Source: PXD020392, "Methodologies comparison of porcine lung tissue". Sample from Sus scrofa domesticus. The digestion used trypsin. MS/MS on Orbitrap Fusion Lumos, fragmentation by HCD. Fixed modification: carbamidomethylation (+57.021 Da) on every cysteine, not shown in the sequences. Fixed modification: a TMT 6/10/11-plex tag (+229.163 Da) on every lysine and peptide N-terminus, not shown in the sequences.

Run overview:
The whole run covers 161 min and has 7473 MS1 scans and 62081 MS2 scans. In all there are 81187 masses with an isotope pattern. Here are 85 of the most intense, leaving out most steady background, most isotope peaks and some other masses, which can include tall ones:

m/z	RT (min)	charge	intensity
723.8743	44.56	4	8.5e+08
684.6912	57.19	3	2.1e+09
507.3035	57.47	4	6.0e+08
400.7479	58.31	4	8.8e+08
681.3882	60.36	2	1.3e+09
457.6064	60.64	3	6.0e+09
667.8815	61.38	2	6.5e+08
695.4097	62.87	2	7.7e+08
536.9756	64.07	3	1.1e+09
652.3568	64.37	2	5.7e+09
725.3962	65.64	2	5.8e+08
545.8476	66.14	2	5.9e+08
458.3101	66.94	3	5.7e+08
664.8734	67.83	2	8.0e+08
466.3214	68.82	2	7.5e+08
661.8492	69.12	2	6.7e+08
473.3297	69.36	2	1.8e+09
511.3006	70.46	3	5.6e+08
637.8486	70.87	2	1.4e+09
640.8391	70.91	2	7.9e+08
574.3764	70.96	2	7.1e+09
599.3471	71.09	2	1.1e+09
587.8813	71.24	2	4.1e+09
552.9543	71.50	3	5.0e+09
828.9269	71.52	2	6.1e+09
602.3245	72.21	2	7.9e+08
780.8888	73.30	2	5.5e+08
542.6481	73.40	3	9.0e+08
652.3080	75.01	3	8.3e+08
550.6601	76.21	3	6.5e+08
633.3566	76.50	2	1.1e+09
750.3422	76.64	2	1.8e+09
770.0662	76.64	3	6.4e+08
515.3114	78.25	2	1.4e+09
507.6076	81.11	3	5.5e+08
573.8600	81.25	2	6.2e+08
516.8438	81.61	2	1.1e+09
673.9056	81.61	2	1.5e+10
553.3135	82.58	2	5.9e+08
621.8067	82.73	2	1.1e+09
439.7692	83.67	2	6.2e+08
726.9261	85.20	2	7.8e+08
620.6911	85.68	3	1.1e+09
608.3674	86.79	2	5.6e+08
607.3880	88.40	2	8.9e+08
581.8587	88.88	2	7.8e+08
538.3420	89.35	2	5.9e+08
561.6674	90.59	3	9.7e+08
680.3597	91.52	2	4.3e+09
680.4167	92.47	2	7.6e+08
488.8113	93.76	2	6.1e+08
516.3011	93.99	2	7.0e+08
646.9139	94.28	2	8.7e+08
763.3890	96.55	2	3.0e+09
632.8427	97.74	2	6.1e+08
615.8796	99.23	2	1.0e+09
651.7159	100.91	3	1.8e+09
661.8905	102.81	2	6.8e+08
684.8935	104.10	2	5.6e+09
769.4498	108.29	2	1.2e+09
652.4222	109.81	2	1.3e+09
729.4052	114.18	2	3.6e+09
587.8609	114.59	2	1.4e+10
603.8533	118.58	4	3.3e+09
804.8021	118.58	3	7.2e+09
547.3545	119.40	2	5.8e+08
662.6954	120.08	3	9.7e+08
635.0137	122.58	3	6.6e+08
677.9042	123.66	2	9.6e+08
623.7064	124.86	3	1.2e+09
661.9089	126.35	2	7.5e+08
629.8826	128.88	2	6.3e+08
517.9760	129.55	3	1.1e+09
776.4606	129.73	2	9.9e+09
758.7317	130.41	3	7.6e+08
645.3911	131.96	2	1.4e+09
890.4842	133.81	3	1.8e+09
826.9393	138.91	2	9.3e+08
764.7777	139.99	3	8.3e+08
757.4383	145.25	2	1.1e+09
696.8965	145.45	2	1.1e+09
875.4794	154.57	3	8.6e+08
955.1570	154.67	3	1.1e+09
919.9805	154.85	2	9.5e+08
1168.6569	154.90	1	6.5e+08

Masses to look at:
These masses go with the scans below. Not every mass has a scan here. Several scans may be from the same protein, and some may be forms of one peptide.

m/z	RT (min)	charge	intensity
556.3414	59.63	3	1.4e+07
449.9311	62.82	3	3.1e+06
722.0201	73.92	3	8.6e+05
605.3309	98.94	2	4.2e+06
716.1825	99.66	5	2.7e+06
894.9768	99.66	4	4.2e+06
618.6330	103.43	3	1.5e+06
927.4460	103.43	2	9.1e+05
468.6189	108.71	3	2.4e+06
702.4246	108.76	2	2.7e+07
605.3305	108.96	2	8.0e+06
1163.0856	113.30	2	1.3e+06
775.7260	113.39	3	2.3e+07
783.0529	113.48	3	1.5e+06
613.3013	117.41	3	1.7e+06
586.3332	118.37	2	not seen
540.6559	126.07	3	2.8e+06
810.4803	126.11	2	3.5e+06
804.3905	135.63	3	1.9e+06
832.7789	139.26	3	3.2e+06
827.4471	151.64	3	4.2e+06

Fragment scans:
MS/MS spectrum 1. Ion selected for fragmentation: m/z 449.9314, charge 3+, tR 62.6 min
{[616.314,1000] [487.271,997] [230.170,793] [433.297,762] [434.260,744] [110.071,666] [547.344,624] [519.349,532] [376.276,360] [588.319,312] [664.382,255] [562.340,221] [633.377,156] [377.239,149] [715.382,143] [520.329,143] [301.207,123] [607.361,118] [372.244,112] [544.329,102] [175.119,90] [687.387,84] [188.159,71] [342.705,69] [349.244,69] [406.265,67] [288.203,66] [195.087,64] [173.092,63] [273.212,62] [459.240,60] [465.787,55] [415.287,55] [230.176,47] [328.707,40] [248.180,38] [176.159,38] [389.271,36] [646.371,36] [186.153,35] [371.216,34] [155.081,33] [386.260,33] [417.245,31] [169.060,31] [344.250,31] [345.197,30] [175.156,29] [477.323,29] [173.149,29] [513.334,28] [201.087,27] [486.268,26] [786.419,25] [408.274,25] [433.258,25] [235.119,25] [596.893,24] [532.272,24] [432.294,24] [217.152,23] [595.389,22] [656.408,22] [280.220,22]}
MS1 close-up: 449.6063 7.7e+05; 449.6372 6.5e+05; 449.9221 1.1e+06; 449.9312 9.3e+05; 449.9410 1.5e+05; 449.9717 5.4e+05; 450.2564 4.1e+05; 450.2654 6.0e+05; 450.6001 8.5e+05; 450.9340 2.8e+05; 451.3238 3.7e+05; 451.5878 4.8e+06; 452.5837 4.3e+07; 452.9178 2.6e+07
Candidate sequences: {"FGLHGSSGK": "99%"}
Source protein: Exocyst complex component 1 (EXOC1, A0A4X1TN21)
Fragment ions: 230.170: cleaved tag | 433.297: y2 | 434.260: b2 | 110.071: imm(H) | 547.344: b3 | 519.349: a3 | 376.276: y1 | 664.382: y5 | 377.239: b1 | 520.329: y3 | 607.361: y4 | 342.705: b4^2 | 349.244: a1 | 406.265: a2 | 195.087: internal HG | 415.287: y2-H2O | 646.371: y5-H2O | 371.216: b5^2 | 217.152: y2^2
Probably co-isolated: AADEVAEGK, charge 3, m/z 449.92; its peaks: 372.244: b2 | 487.271: b3 | 562.340: y3 | 616.314: b4 | 633.377: y4 | 715.382: b5 | 786.419: b6

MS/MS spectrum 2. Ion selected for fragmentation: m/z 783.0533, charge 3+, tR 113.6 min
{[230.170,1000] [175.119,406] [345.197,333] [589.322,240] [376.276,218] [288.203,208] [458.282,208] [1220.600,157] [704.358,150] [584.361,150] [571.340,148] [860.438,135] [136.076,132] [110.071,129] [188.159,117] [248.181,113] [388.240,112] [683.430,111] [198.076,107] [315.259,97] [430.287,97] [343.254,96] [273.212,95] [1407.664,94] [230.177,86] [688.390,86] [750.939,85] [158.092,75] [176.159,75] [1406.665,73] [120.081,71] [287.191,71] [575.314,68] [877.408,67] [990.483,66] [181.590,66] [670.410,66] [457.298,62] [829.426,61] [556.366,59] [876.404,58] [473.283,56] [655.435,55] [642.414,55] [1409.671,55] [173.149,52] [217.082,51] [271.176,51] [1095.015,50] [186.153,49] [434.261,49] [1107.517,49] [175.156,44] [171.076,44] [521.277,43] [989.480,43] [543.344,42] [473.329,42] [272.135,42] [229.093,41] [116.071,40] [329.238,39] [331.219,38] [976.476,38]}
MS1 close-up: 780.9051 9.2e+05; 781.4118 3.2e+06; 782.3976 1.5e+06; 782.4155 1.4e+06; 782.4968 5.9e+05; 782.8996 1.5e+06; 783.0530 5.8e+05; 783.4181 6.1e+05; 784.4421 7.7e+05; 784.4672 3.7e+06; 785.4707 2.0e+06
Candidate sequences: {"INNVPAEGENEVNNELANR + a sodium ion in place of a proton (+21.982 Da) (site open)": "40%"}
Source protein: CYFIP related Rac1 interactor B (CYRIB, A0A8D0MLW8), if the peptide is right
Fragment ions: 230.170: cleaved tag | 175.119: y1 | 571.340: b3 | 315.259: a1 | 343.254: b1 | 158.092: y1-NH3 | 670.410: b4 | 457.298: b2 | 473.283: y4 | 642.414: a4 | 543.344: a3 | 272.135: y2-NH3

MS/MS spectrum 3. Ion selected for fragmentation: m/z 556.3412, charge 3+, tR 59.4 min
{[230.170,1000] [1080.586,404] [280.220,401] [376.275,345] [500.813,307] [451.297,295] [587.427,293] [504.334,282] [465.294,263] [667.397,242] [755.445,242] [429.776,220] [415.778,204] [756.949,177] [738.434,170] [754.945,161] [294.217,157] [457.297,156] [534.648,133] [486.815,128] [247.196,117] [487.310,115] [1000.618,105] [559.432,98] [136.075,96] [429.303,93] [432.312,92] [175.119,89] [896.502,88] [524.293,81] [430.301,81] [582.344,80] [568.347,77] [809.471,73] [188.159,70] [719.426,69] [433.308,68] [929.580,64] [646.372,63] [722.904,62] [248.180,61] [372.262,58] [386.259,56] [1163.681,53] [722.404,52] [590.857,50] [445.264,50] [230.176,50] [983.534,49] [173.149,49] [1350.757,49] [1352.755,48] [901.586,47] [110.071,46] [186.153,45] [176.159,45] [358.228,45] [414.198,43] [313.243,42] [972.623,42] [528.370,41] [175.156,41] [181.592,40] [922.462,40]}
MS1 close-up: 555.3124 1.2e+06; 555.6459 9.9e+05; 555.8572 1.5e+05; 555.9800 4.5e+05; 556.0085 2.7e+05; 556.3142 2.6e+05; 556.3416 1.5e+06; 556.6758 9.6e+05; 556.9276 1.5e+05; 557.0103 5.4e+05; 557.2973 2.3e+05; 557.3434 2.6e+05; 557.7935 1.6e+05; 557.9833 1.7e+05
Candidate sequences: {"KPSSAAYQK": "99%"}
Source protein: Syndecan (A0A8D0THC8)
Fragment ions: 230.170: cleaved tag | 1080.586: y8 | 376.275: y1 | 500.813: b6^2 | 587.427: b1 | 504.334: y2 | 465.294: b5^2 | 667.397: y3 | 429.776: b4^2 | 738.434: y4 | 294.217: b1^2 | 487.310: y2-NH3 | 1000.618: b6 | 559.432: a1 | 136.075: imm(Y) | 896.502: y6 | 582.344: b7^2 | 809.471: y5 | 929.580: b5 | 646.372: b8^2 | 386.259: b3^2 | 1163.681: b7 | 983.534: y7 | 901.586: a5 | 414.198: internal PSSAA | 972.623: a6

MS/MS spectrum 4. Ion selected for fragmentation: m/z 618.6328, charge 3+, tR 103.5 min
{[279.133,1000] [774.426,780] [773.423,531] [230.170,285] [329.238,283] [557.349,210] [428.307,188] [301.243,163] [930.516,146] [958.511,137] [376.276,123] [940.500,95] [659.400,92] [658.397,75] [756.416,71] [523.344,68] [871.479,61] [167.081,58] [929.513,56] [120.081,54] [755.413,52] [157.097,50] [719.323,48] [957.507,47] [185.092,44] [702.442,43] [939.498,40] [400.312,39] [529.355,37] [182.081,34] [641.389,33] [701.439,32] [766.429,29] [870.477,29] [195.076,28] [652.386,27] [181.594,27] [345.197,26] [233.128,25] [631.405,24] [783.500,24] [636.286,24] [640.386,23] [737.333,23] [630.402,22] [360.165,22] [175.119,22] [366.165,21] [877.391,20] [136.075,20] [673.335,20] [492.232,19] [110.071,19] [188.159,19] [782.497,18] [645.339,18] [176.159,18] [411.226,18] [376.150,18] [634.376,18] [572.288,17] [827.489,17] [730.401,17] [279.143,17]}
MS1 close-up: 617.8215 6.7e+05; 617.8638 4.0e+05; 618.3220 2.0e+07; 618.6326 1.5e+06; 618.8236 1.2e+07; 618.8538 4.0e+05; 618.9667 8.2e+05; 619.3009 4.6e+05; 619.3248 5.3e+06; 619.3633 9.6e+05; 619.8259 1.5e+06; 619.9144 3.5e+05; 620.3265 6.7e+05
Candidate sequences: {"DM(+15.99)SGTM(+15.99)GFNEFK": "90%"}
Source protein: Sorcin (A0A8D1LN77)
Fragment ions: 230.170: cleaved tag | 376.276: y1 | 523.344: y2 | 120.081: imm(F) | 719.323: b5-H2O | 766.429: y4 | 652.386: y3 | 345.197: b1 | 636.286: b4 | 737.333: b5 | 877.391: b7-CH4SO | 673.335: b5-CH4SO | 492.232: b2 | 634.376: y3-H2O | 572.288: b4-CH4SO

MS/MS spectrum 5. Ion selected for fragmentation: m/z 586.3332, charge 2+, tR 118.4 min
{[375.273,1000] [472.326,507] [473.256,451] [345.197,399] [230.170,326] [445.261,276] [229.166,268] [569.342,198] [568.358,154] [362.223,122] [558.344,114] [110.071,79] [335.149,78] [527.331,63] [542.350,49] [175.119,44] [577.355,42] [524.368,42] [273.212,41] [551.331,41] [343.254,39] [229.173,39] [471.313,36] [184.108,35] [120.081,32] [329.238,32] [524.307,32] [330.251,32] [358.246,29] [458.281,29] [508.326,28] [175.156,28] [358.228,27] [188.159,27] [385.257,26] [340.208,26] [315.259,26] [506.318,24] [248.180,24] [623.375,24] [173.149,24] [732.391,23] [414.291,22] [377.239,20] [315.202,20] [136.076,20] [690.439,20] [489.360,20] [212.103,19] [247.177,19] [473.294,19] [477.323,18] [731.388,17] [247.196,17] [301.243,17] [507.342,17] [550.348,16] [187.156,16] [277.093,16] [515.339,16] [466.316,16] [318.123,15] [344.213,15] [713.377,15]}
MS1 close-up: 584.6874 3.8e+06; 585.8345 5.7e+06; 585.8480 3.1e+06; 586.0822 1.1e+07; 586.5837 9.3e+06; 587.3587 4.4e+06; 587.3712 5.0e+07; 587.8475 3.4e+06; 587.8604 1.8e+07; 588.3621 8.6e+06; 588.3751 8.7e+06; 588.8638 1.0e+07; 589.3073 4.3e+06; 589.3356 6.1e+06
Candidate sequences: unidentified

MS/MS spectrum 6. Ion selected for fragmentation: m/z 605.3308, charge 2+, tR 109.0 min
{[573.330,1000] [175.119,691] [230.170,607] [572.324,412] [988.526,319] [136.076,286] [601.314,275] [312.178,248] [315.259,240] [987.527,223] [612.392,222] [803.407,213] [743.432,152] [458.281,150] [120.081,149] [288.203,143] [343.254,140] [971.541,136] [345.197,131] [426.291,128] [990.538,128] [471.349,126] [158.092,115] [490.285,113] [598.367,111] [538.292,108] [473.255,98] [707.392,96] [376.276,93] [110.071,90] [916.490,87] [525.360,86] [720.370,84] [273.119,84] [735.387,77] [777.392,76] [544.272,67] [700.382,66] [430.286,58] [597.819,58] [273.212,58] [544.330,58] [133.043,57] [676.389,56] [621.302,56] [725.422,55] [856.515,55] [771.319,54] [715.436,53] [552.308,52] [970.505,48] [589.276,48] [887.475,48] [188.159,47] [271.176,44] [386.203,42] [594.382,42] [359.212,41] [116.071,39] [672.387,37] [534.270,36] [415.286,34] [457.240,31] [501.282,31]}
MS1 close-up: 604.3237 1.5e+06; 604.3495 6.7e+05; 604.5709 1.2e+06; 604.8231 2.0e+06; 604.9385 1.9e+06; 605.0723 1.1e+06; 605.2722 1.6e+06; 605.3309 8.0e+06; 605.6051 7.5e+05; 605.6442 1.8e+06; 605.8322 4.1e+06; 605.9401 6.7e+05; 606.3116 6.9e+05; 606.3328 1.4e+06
Candidate sequences: {"LM(+15.99)VSMLDR": "99%"}
Source protein: Sorcin (A0A8D1LN77)
Fragment ions: 573.330: p-CH4SO^2 | 175.119: y1 | 230.170: cleaved tag | 315.259: a1 | 612.392: b4-CH4SO | 803.407: y7-CH4SO | 743.432: b5-CH4SO | 343.254: b1 | 971.541: b7-CH4SO | 426.291: b2-CH4SO | 158.092: y1-NH3 | 490.285: b2 | 525.360: b3-CH4SO | 720.370: y6 | 273.119: y2-NH3 | 676.389: b4 | 621.302: y5 | 856.515: b6-CH4SO | 386.203: y3-NH3 | 534.270: y4

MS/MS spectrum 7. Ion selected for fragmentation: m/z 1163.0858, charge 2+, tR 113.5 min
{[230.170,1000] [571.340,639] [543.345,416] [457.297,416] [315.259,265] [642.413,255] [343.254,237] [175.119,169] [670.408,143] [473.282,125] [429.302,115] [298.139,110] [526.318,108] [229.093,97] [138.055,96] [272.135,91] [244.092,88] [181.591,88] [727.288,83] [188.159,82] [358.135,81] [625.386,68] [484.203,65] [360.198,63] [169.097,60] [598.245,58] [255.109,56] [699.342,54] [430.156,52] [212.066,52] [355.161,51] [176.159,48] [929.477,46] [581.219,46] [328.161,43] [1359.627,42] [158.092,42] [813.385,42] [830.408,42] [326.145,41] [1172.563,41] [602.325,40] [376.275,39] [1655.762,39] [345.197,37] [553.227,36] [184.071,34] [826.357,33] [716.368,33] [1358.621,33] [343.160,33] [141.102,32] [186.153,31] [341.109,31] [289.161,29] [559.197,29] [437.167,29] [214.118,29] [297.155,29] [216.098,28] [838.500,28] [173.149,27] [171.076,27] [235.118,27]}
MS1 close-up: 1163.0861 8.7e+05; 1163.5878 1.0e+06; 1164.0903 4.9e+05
Candidate sequences: {"INNVPAEGENEVNNELANR": "99%"}
Source protein: CYFIP related Rac1 interactor B (CYRIB, A0A8D0MLW8)
Fragment ions: 230.170: cleaved tag | 571.340: b3 | 543.345: a3 | 457.297: b2 | 315.259: a1 | 642.413: a4 | 343.254: b1 | 175.119: y1 | 670.408: b4 | 473.282: y4 | 429.302: a2 | 298.139: internal PAE | 229.093: internal NN | 272.135: y2-NH3 | 244.092: internal EN | 358.135: internal NNE | 484.203: internal PAEGE | 360.198: y3 | 169.097: internal PA | 598.245: internal PAEGEN | 699.342: y6-NH3 | 430.156: internal EGEN | 355.161: internal PAEG | 929.477: y8 | 328.161: internal NNV | 1359.627: y12 13C | 158.092: y1-NH3 | 813.385: y7-NH3 | 830.408: y7 | 1172.563: y10 | 602.325: y5 | 1655.762: y15 | 716.368: y6 | 1358.621: y12 | 343.160: internal NEV | 141.102: internal PA-CO | 289.161: y2 | 214.118: internal NV | 216.098: internal EN-CO | 838.500: b6

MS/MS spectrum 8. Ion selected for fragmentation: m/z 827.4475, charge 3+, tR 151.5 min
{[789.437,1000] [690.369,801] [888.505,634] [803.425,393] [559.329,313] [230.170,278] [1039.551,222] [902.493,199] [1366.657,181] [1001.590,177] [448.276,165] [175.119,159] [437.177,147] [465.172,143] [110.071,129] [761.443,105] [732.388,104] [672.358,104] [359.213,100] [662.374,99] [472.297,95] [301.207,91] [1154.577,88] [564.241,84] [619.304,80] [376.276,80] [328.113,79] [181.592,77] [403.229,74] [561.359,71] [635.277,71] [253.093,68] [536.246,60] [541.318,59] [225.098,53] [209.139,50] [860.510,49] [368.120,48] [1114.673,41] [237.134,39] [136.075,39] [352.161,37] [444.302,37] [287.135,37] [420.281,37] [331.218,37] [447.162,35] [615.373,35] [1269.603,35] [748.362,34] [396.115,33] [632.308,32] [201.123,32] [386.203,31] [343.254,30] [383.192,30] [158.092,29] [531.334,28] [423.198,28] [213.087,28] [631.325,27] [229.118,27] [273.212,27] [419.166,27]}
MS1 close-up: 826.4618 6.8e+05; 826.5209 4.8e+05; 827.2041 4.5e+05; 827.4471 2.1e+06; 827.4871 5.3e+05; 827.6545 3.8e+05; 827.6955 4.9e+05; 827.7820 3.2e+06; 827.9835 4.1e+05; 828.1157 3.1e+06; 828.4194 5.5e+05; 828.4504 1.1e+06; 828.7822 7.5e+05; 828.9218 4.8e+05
Candidate sequences: {"ELSMVVLLPDDHVALSEVER": "99%"}
Source protein: Serpin family B member 9 (A0A8D1A0S4)
Fragment ions: 789.437: b5 | 690.369: b4 | 888.505: b6 | 803.425: y7 | 559.329: b3 | 230.170: cleaved tag | 1039.551: y9 | 902.493: y8 | 1366.657: y12 | 1001.590: b7 | 175.119: y1 | 465.172: internal PDDH | 110.071: imm(H) | 761.443: a5 | 732.388: y6 | 672.358: b4-H2O | 359.213: b1 | 662.374: a4 | 472.297: b2 | 1154.577: y10 | 564.241: internal PDDHV | 619.304: y5 | 328.113: internal PDD | 403.229: y3 | 635.277: internal PDDHVA | 253.093: internal DH | 541.318: b3-H2O | 225.098: internal DH-CO | 209.139: internal HV-CO | 860.510: a6 | 368.120: internal DDH | 1114.673: b8 | 237.134: internal HV | 352.161: internal DHV | 444.302: a2 | 287.135: y2-NH3 | 331.218: a1 | 1269.603: y11 | 201.123: internal LS | 386.203: y3-NH3 | 158.092: y1-NH3 | 531.334: a3 | 423.198: internal DHVA | 213.087: internal PD | 229.118: internal EV

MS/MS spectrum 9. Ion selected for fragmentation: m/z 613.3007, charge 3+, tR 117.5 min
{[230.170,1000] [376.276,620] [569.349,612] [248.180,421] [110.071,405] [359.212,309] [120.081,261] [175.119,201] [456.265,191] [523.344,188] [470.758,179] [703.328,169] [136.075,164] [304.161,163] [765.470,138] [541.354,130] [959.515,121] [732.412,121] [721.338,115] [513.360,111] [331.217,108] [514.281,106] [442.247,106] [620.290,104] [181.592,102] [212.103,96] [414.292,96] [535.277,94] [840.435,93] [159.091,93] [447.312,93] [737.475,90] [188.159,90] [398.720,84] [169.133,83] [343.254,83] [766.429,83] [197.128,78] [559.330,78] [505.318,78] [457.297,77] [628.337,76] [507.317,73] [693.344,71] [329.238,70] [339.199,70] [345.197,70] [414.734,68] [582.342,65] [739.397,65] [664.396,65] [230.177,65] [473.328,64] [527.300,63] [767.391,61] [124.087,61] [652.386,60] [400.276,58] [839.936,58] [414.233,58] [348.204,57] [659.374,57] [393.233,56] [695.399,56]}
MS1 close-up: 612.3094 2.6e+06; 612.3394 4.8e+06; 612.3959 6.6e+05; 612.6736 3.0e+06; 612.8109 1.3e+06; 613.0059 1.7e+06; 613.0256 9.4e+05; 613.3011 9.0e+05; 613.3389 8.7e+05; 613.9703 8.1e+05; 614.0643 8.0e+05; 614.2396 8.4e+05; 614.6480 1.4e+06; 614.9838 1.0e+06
Against scan 4, this peptide measures about 16.00 Da lighter. The peaks in common include that scan's b1, y1, y2, y3 and y4. Shifted by that mass: that scan's b4 to 620.290, b5 to 721.338.
Candidate sequences: {"DMSGTM(+15.99)GFNEFK": "99%"}
Source protein: Sorcin (A0A8D1LN77)
Fragment ions: 230.170: cleaved tag | 376.276: y1 | 120.081: imm(F) | 523.344: y2 | 703.328: b5-H2O | 721.338: b5 | 620.290: b4 | 535.277: a3 | 766.429: y4 | 693.344: a5 | 345.197: b1 | 652.386: y3

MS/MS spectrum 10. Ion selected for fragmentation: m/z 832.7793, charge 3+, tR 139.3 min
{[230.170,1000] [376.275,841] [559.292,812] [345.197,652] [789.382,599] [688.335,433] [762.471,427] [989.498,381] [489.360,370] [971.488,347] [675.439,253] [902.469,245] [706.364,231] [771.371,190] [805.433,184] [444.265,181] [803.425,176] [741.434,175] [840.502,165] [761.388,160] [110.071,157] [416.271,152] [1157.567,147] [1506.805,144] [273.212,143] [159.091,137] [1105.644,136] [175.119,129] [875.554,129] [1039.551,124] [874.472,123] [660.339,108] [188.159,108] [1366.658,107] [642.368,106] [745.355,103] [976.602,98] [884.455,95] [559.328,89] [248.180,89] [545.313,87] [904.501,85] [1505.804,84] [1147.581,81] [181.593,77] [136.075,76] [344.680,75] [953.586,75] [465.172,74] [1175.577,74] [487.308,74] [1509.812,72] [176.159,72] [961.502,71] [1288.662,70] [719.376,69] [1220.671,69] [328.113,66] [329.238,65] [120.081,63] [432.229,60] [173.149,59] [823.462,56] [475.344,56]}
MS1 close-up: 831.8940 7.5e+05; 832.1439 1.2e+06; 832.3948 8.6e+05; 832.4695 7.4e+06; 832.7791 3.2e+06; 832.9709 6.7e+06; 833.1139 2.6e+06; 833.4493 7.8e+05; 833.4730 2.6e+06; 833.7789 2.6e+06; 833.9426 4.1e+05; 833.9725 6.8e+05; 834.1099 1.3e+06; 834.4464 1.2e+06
Compared with scan 8, this peptide measures about 16.00 Da heavier. The peaks in common include scan 8's b3, y1, y7, y9 and y12. Shifted by that mass: scan 8's b4 to 706.364, b5 to 805.433, b6 to 904.501.
Candidate sequences: {"ELSM(+15.99)VVLLPDDHVALSEVER": "90%"}
Source protein: Serpin family B member 9 (A0A8D1A0S4)
Fragment ions: 230.170: cleaved tag | 706.364: b4 | 805.433: b5 | 803.425: y7 | 741.434: b5-CH4SO | 840.502: b6-CH4SO | 110.071: imm(H) | 175.119: y1 | 1039.551: y9 | 1366.658: y12 | 642.368: b4-CH4SO | 559.328: b3 | 904.501: b6 | 953.586: b7-CH4SO
Probably co-isolated: DVDETISWIK, charge 2, m/z 832.47; its peaks: 376.275: y1 | 444.265: b2 | 489.360: y2 | 559.292: b3 | 675.439: y3 | 688.335: b4 | 762.471: y4 | 789.382: b5 | 875.554: y5 | 902.469: b6 | 976.602: y6 | 989.498: b7 | 1105.644: y7 | 1175.577: b8 | 1220.671: y8 | 1288.662: b9

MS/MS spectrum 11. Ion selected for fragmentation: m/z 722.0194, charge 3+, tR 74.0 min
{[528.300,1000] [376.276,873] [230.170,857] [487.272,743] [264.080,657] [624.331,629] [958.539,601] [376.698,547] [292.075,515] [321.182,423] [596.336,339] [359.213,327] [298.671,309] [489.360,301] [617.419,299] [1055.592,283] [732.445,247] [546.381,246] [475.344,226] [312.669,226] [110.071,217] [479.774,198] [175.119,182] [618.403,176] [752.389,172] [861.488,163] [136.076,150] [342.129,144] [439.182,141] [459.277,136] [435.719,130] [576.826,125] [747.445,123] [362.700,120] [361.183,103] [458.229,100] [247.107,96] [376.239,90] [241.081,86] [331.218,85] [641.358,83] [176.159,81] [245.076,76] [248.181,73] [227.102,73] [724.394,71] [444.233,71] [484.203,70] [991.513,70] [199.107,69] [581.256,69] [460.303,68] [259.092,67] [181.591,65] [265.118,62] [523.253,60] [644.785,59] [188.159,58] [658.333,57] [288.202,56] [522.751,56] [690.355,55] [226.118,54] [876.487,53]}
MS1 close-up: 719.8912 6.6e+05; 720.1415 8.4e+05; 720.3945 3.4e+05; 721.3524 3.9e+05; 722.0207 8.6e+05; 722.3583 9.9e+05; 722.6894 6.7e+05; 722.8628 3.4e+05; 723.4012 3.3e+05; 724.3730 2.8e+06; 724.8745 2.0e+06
Candidate sequences: {"EQHQYEEDEEEIK": "99%"}
Source protein: Extracellular matrix protein 2 (ECM2, A0A8D1A1E3)
Fragment ions: 376.276: y1 | 230.170: cleaved tag | 487.272: b2 | 624.331: b3 | 376.698: b4^2 | 596.336: a3 | 359.213: b1 | 489.360: y2 | 312.669: b3^2 | 110.071: imm(H) | 618.403: y3 | 752.389: b4 | 136.076: imm(Y) | 459.277: a2 | 747.445: y4 | 458.229: b5^2 | 331.218: a1 | 724.394: a4 | 991.513: y6 | 523.253: b6^2 13C | 644.785: b8^2 | 522.751: b6^2 | 876.487: y5

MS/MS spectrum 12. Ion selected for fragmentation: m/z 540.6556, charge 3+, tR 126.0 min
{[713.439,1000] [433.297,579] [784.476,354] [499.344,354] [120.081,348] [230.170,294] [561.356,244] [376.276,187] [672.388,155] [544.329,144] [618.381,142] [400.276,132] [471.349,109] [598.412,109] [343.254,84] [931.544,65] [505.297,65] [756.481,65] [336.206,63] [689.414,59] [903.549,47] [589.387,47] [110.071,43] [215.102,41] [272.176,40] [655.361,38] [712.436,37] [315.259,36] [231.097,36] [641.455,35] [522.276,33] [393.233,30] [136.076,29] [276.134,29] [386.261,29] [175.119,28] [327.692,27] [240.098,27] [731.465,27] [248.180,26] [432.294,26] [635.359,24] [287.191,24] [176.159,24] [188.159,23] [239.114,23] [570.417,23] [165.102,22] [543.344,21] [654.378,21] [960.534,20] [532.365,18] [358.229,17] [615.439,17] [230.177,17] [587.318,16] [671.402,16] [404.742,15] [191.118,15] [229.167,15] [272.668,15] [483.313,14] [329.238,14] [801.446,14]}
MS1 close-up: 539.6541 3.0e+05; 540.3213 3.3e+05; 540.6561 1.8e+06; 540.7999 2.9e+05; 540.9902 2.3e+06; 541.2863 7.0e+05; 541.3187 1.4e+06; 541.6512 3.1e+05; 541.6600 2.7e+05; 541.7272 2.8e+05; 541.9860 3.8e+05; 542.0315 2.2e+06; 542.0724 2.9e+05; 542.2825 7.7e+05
Candidate sequences: {"LGVVDAFQQGK": "99%"}
Source protein: Serpin family B member 9 (A0A8D1A0S4)
Fragment ions: 713.439: b5 | 433.297: y2 | 784.476: b6 | 499.344: b3 | 120.081: imm(F) | 230.170: cleaved tag | 561.356: y3 | 376.276: y1 | 672.388: y4-NH3 | 544.329: y3-NH3 | 400.276: b2 | 471.349: a3 | 598.412: b4 | 343.254: b1 | 931.544: b7 | 756.481: a6 | 689.414: y4 | 903.549: a7 | 215.102: internal VD | 315.259: a1 | 276.134: internal FQ | 570.417: a4 | 543.344: y3-H2O | 671.402: y4-H2O | 272.668: y3-NH3^2

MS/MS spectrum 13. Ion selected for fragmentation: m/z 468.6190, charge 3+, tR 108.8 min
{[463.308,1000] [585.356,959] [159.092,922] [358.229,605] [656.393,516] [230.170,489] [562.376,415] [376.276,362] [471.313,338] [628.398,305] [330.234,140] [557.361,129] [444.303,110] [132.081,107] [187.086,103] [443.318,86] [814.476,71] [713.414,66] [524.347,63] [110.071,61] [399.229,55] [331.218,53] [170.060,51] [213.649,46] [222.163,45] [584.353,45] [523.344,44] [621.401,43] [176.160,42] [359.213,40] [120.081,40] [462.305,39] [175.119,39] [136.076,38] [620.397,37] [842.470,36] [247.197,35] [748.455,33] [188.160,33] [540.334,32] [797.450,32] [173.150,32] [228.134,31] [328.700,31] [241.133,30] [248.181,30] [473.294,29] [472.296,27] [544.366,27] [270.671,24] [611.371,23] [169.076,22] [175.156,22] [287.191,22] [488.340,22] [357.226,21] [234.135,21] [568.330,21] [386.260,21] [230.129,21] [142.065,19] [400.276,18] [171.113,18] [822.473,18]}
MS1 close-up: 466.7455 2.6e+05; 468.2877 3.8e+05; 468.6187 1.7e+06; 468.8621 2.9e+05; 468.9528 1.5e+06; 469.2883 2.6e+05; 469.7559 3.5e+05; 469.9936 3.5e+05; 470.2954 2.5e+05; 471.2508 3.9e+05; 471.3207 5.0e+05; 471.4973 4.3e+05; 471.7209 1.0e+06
Candidate sequences: {"QINAWVSK": "99%"}
Source protein: Serpin family B member 9 (A0A8D1A0S4)
Fragment ions: 463.308: y2 | 585.356: b3 | 159.092: imm(W) | 358.229: b1 | 656.393: b4 | 230.170: cleaved tag | 562.376: y3 | 376.276: y1 | 471.313: b2 | 628.398: a4 | 330.234: a1 | 557.361: a3 | 443.318: a2 | 814.476: a5 | 842.470: b5 | 748.455: y4 | 228.134: internal IN | 544.366: y3-H2O | 568.330: b3-NH3

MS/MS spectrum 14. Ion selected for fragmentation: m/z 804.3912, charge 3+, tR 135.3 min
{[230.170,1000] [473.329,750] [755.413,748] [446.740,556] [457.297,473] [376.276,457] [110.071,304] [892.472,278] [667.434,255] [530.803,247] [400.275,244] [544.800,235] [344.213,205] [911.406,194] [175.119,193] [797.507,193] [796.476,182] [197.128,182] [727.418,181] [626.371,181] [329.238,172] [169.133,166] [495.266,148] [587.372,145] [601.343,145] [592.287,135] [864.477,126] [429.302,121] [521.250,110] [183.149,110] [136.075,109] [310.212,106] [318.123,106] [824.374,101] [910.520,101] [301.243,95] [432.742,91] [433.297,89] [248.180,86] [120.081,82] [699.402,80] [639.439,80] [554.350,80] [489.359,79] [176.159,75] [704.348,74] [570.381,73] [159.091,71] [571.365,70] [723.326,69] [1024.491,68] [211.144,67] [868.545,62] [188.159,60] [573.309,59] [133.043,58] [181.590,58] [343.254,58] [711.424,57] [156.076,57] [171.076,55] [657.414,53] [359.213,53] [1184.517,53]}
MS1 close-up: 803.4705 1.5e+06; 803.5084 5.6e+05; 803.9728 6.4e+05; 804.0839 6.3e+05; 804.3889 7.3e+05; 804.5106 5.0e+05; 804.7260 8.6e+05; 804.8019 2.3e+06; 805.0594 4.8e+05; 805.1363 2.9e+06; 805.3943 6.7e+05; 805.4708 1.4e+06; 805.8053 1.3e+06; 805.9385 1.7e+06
Candidate sequences: {"NLPIENTTDCLSTMASVCR": "99%"}
Source protein: CYFIP related Rac1 interactor B (CYRIB, A0A8D0MLW8)
Fragment ions: 230.170: cleaved tag | 457.297: b2 | 667.434: b4 | 344.213: b1 | 911.406: y8 | 175.119: y1 | 796.476: b5 | 592.287: y5 | 429.302: a2 | 521.250: y4 | 318.123: y2-NH3 | 824.374: y7 | 910.520: b6 | 639.439: a4 | 554.350: b3 | 723.326: y6 | 1024.491: y9 | 133.043: imm(C(cam)) | 1184.517: y10
Probably co-isolated: VAPEEHPVLLTEAPLNPK, charge 3, m/z 804.80; its peaks: 376.276: y1 | 400.275: b2 | 473.329: y2 | 587.372: y3 | 626.371: b4 | 755.413: b5 | 797.507: y5 | 868.545: y6 | 892.472: b6

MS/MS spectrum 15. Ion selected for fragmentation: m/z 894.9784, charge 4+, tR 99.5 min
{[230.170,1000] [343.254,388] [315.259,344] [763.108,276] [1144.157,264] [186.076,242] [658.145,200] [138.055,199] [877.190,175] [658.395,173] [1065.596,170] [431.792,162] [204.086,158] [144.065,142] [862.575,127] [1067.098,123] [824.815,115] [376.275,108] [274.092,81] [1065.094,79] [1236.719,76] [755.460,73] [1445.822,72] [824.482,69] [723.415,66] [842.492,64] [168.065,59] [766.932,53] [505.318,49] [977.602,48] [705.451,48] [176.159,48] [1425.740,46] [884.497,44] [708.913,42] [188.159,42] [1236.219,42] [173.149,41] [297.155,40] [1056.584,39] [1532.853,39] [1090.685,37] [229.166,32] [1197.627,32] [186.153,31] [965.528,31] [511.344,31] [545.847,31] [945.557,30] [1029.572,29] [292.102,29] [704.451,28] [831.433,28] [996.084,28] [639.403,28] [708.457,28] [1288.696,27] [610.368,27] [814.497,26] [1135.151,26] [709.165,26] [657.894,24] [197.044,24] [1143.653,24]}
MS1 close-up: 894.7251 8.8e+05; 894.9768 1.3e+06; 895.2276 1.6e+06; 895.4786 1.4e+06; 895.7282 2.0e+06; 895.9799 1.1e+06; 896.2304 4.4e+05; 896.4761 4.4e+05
Candidate sequences: {"IPAQTKSPEEIDKEK, carrying O-linked sugar of composition HexNAc1Hex1NeuAc2 (+947.323 Da) at an undetermined site": "90%"}
Source protein: Syndecan (A0A8D0THC8)
Fragment ions: 230.170: cleaved tag | 343.254: b1 | 315.259: a1 | 763.108: y14^3 | 1144.157: y14^2 | 186.076: oxonium HexNAc-H2O | 658.145: Y0^4 | 138.055: oxonium HexNAc fragment | 877.190: Y0^3 | 658.395: Y0^4 13C | 431.792: y3^2 | 204.086: oxonium HexNAc | 144.065: oxonium HexNAc fragment | 862.575: y3 | 376.275: y1 | 274.092: oxonium NeuAc-H2O | 755.460: internal PAQTK | 1445.822: y8 | 723.415: y8^2 | 842.492: internal PAQTKS | 168.065: oxonium HexNAc-2H2O | 766.932: y9^2 | 505.318: y2 | 977.602: y4 | 884.497: b12^2 | 708.913: Y1^4 | 297.155: internal PAQ | 1532.853: y9 | 1090.685: y5 | 511.344: b3 | 545.847: y5^2 | 945.557: y10^2 | 292.102: oxonium NeuAc | 996.084: y11^2 | 639.403: b4 | 610.368: y6^2 | 1135.151: y14-H2O^2 | 709.165: Y1^4 13C

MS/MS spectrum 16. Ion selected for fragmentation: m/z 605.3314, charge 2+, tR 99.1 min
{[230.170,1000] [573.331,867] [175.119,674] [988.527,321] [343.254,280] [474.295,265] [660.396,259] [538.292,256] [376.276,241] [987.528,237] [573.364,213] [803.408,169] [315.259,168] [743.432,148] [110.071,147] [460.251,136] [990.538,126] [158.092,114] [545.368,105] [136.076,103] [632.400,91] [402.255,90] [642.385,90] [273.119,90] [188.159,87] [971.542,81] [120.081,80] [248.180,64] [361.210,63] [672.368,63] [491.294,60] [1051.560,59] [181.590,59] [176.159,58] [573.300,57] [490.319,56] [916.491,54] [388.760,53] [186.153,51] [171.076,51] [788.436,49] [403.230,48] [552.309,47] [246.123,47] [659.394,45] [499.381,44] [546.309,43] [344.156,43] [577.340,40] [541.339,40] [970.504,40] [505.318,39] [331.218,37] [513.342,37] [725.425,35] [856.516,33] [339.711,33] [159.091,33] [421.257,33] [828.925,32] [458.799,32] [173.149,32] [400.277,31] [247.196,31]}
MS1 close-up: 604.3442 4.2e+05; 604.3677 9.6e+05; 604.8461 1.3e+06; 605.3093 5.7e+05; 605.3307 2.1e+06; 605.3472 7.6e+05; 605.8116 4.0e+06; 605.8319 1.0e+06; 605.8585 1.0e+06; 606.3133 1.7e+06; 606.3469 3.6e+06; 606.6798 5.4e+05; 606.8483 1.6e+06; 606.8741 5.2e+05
Candidate sequences: {"LMVSM(+15.99)LDR": "99%"}
Source protein: Sorcin (A0A8D1LN77)
Fragment ions: 230.170: cleaved tag | 573.331: p-CH4SO^2 | 175.119: y1 | 343.254: b1 | 474.295: b2 | 660.396: b4 | 573.364: b3 | 803.408: y7-CH4SO | 315.259: a1 | 743.432: b5-CH4SO | 158.092: y1-NH3 | 545.368: a3 | 632.400: a4 | 642.385: b4-H2O | 273.119: y2-NH3 | 971.542: b7-CH4SO | 672.368: y6-CH4SO | 573.300: y5-CH4SO | 403.230: y3 | 856.516: b6-CH4SO

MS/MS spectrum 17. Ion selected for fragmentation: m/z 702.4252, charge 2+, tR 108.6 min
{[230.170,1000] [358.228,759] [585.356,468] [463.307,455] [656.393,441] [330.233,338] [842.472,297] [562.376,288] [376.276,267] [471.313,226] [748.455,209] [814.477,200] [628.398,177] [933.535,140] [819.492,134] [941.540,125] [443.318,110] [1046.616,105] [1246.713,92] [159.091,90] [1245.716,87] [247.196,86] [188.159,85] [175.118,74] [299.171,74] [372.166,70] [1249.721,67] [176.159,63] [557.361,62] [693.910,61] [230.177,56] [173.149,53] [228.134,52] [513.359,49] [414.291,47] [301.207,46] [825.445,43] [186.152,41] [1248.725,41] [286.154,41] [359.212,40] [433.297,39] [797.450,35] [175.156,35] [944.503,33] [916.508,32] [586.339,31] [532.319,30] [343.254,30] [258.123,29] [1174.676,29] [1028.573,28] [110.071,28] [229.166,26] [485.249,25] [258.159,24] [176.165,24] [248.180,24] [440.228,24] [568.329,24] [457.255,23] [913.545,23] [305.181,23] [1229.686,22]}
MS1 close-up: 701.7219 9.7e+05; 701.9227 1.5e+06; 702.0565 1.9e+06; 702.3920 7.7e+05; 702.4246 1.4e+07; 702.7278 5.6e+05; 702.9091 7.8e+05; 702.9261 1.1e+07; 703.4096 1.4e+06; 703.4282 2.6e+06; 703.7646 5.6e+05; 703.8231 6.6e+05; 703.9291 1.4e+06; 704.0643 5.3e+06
The same neutral mass as scan 13, at another charge and at about the same time. Recurring here: that scan's b2, b3, b4, b5, y1, y2, y3 and y4.
Candidate sequences: {"QINAWVSK": "99%"}
Source protein: Serpin family B member 9 (A0A8D1A0S4)
Fragment ions: 230.170: cleaved tag | 358.228: b1 | 585.356: b3 | 463.307: y2 | 656.393: b4 | 330.233: a1 | 842.472: b5 | 562.376: y3 | 376.276: y1 | 471.313: b2 | 748.455: y4 | 814.477: a5 | 628.398: a4 | 933.535: y6 | 819.492: y5 | 941.540: b6 | 443.318: a2 | 1046.616: y7 | 159.091: imm(W) | 299.171: internal INA | 372.166: internal NAW | 557.361: a3 | 693.910: p-NH3^2 | 228.134: internal IN | 825.445: b5-NH3 | 286.154: internal WV | 916.508: y6-NH3 | 258.123: internal AW | 1028.573: b7 | 485.249: internal INAW | 258.159: internal WV-CO | 568.329: b3-NH3 | 913.545: a6

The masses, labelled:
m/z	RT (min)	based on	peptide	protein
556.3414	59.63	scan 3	KPSSAAYQK	Syndecan (A0A8D0THC8)
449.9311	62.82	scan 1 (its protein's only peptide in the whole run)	FGLHGSSGK	EXOC1 (rests on one peptide)
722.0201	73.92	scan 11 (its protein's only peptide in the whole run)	EQHQYEEDEEEIK	ECM2 (rests on one peptide)
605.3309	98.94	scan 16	LMVSM(+15.99)LDR	Sorcin (A0A8D1LN77)
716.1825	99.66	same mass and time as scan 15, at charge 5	IPAQTKSPEEIDKEK and O-linked sugar of composition HexNAc1Hex1NeuAc2 (+947.323 Da), position not fixed by the fragments	Syndecan (A0A8D0THC8)
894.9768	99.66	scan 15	IPAQTKSPEEIDKEK and O-linked sugar of composition HexNAc1Hex1NeuAc2 (+947.323 Da), position not fixed by the fragments	Syndecan (A0A8D0THC8)
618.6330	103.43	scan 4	DM(+15.99)SGTM(+15.99)GFNEFK	Sorcin (A0A8D1LN77)
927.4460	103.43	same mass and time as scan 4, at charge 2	DM(+15.99)SGTM(+15.99)GFNEFK	Sorcin (A0A8D1LN77)
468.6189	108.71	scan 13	QINAWVSK	Serpin family B member 9 (A0A8D1A0S4)
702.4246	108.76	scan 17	QINAWVSK	Serpin family B member 9 (A0A8D1A0S4)
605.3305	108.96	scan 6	LM(+15.99)VSMLDR	Sorcin (A0A8D1LN77)
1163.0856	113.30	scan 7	INNVPAEGENEVNNELANR	CYRIB
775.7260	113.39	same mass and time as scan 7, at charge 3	INNVPAEGENEVNNELANR	CYRIB
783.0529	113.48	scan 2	INNVPAEGENEVNNELANR with a sodium ion in place of a proton (+21.982 Da) (unlocalised) (only a guess)	CYRIB, if the peptide is right
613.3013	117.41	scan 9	DMSGTM(+15.99)GFNEFK	Sorcin (A0A8D1LN77)
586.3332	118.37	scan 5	unlabelled	-
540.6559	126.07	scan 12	LGVVDAFQQGK	Serpin family B member 9 (A0A8D1A0S4)
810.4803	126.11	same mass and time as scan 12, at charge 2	LGVVDAFQQGK	Serpin family B member 9 (A0A8D1A0S4)
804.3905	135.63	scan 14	NLPIENTTDCLSTMASVCR	CYRIB
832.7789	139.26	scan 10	ELSM(+15.99)VVLLPDDHVALSEVER	Serpin family B member 9 (A0A8D1A0S4)
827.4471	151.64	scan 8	ELSMVVLLPDDHVALSEVER	Serpin family B member 9 (A0A8D1A0S4)

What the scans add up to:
- Scans 3 and 15: 2 peptides of Syndecan (A0A8D0THC8). These scans cover residues 98-112 and 186-194 of its 202 residues.
- Scans 4, 6, 9 and 16: 2 peptides of Sorcin (A0A8D1LN77). These scans cover residues 182-201 of its 318 residues.
- Scans 7 and 14: 2 peptides of CYFIP related Rac1 interactor B (CYRIB, A0A8D0MLW8). These scans cover residues 337-355 and 383-401 of its 505 residues. Scan 2 may belong here too.
- Scans 8, 10, 12, 13 and 17: 3 peptides of Serpin family B member 9 (A0A8D1A0S4). These scans cover residues 251-258, 345-364 and 407-417 of its 495 residues.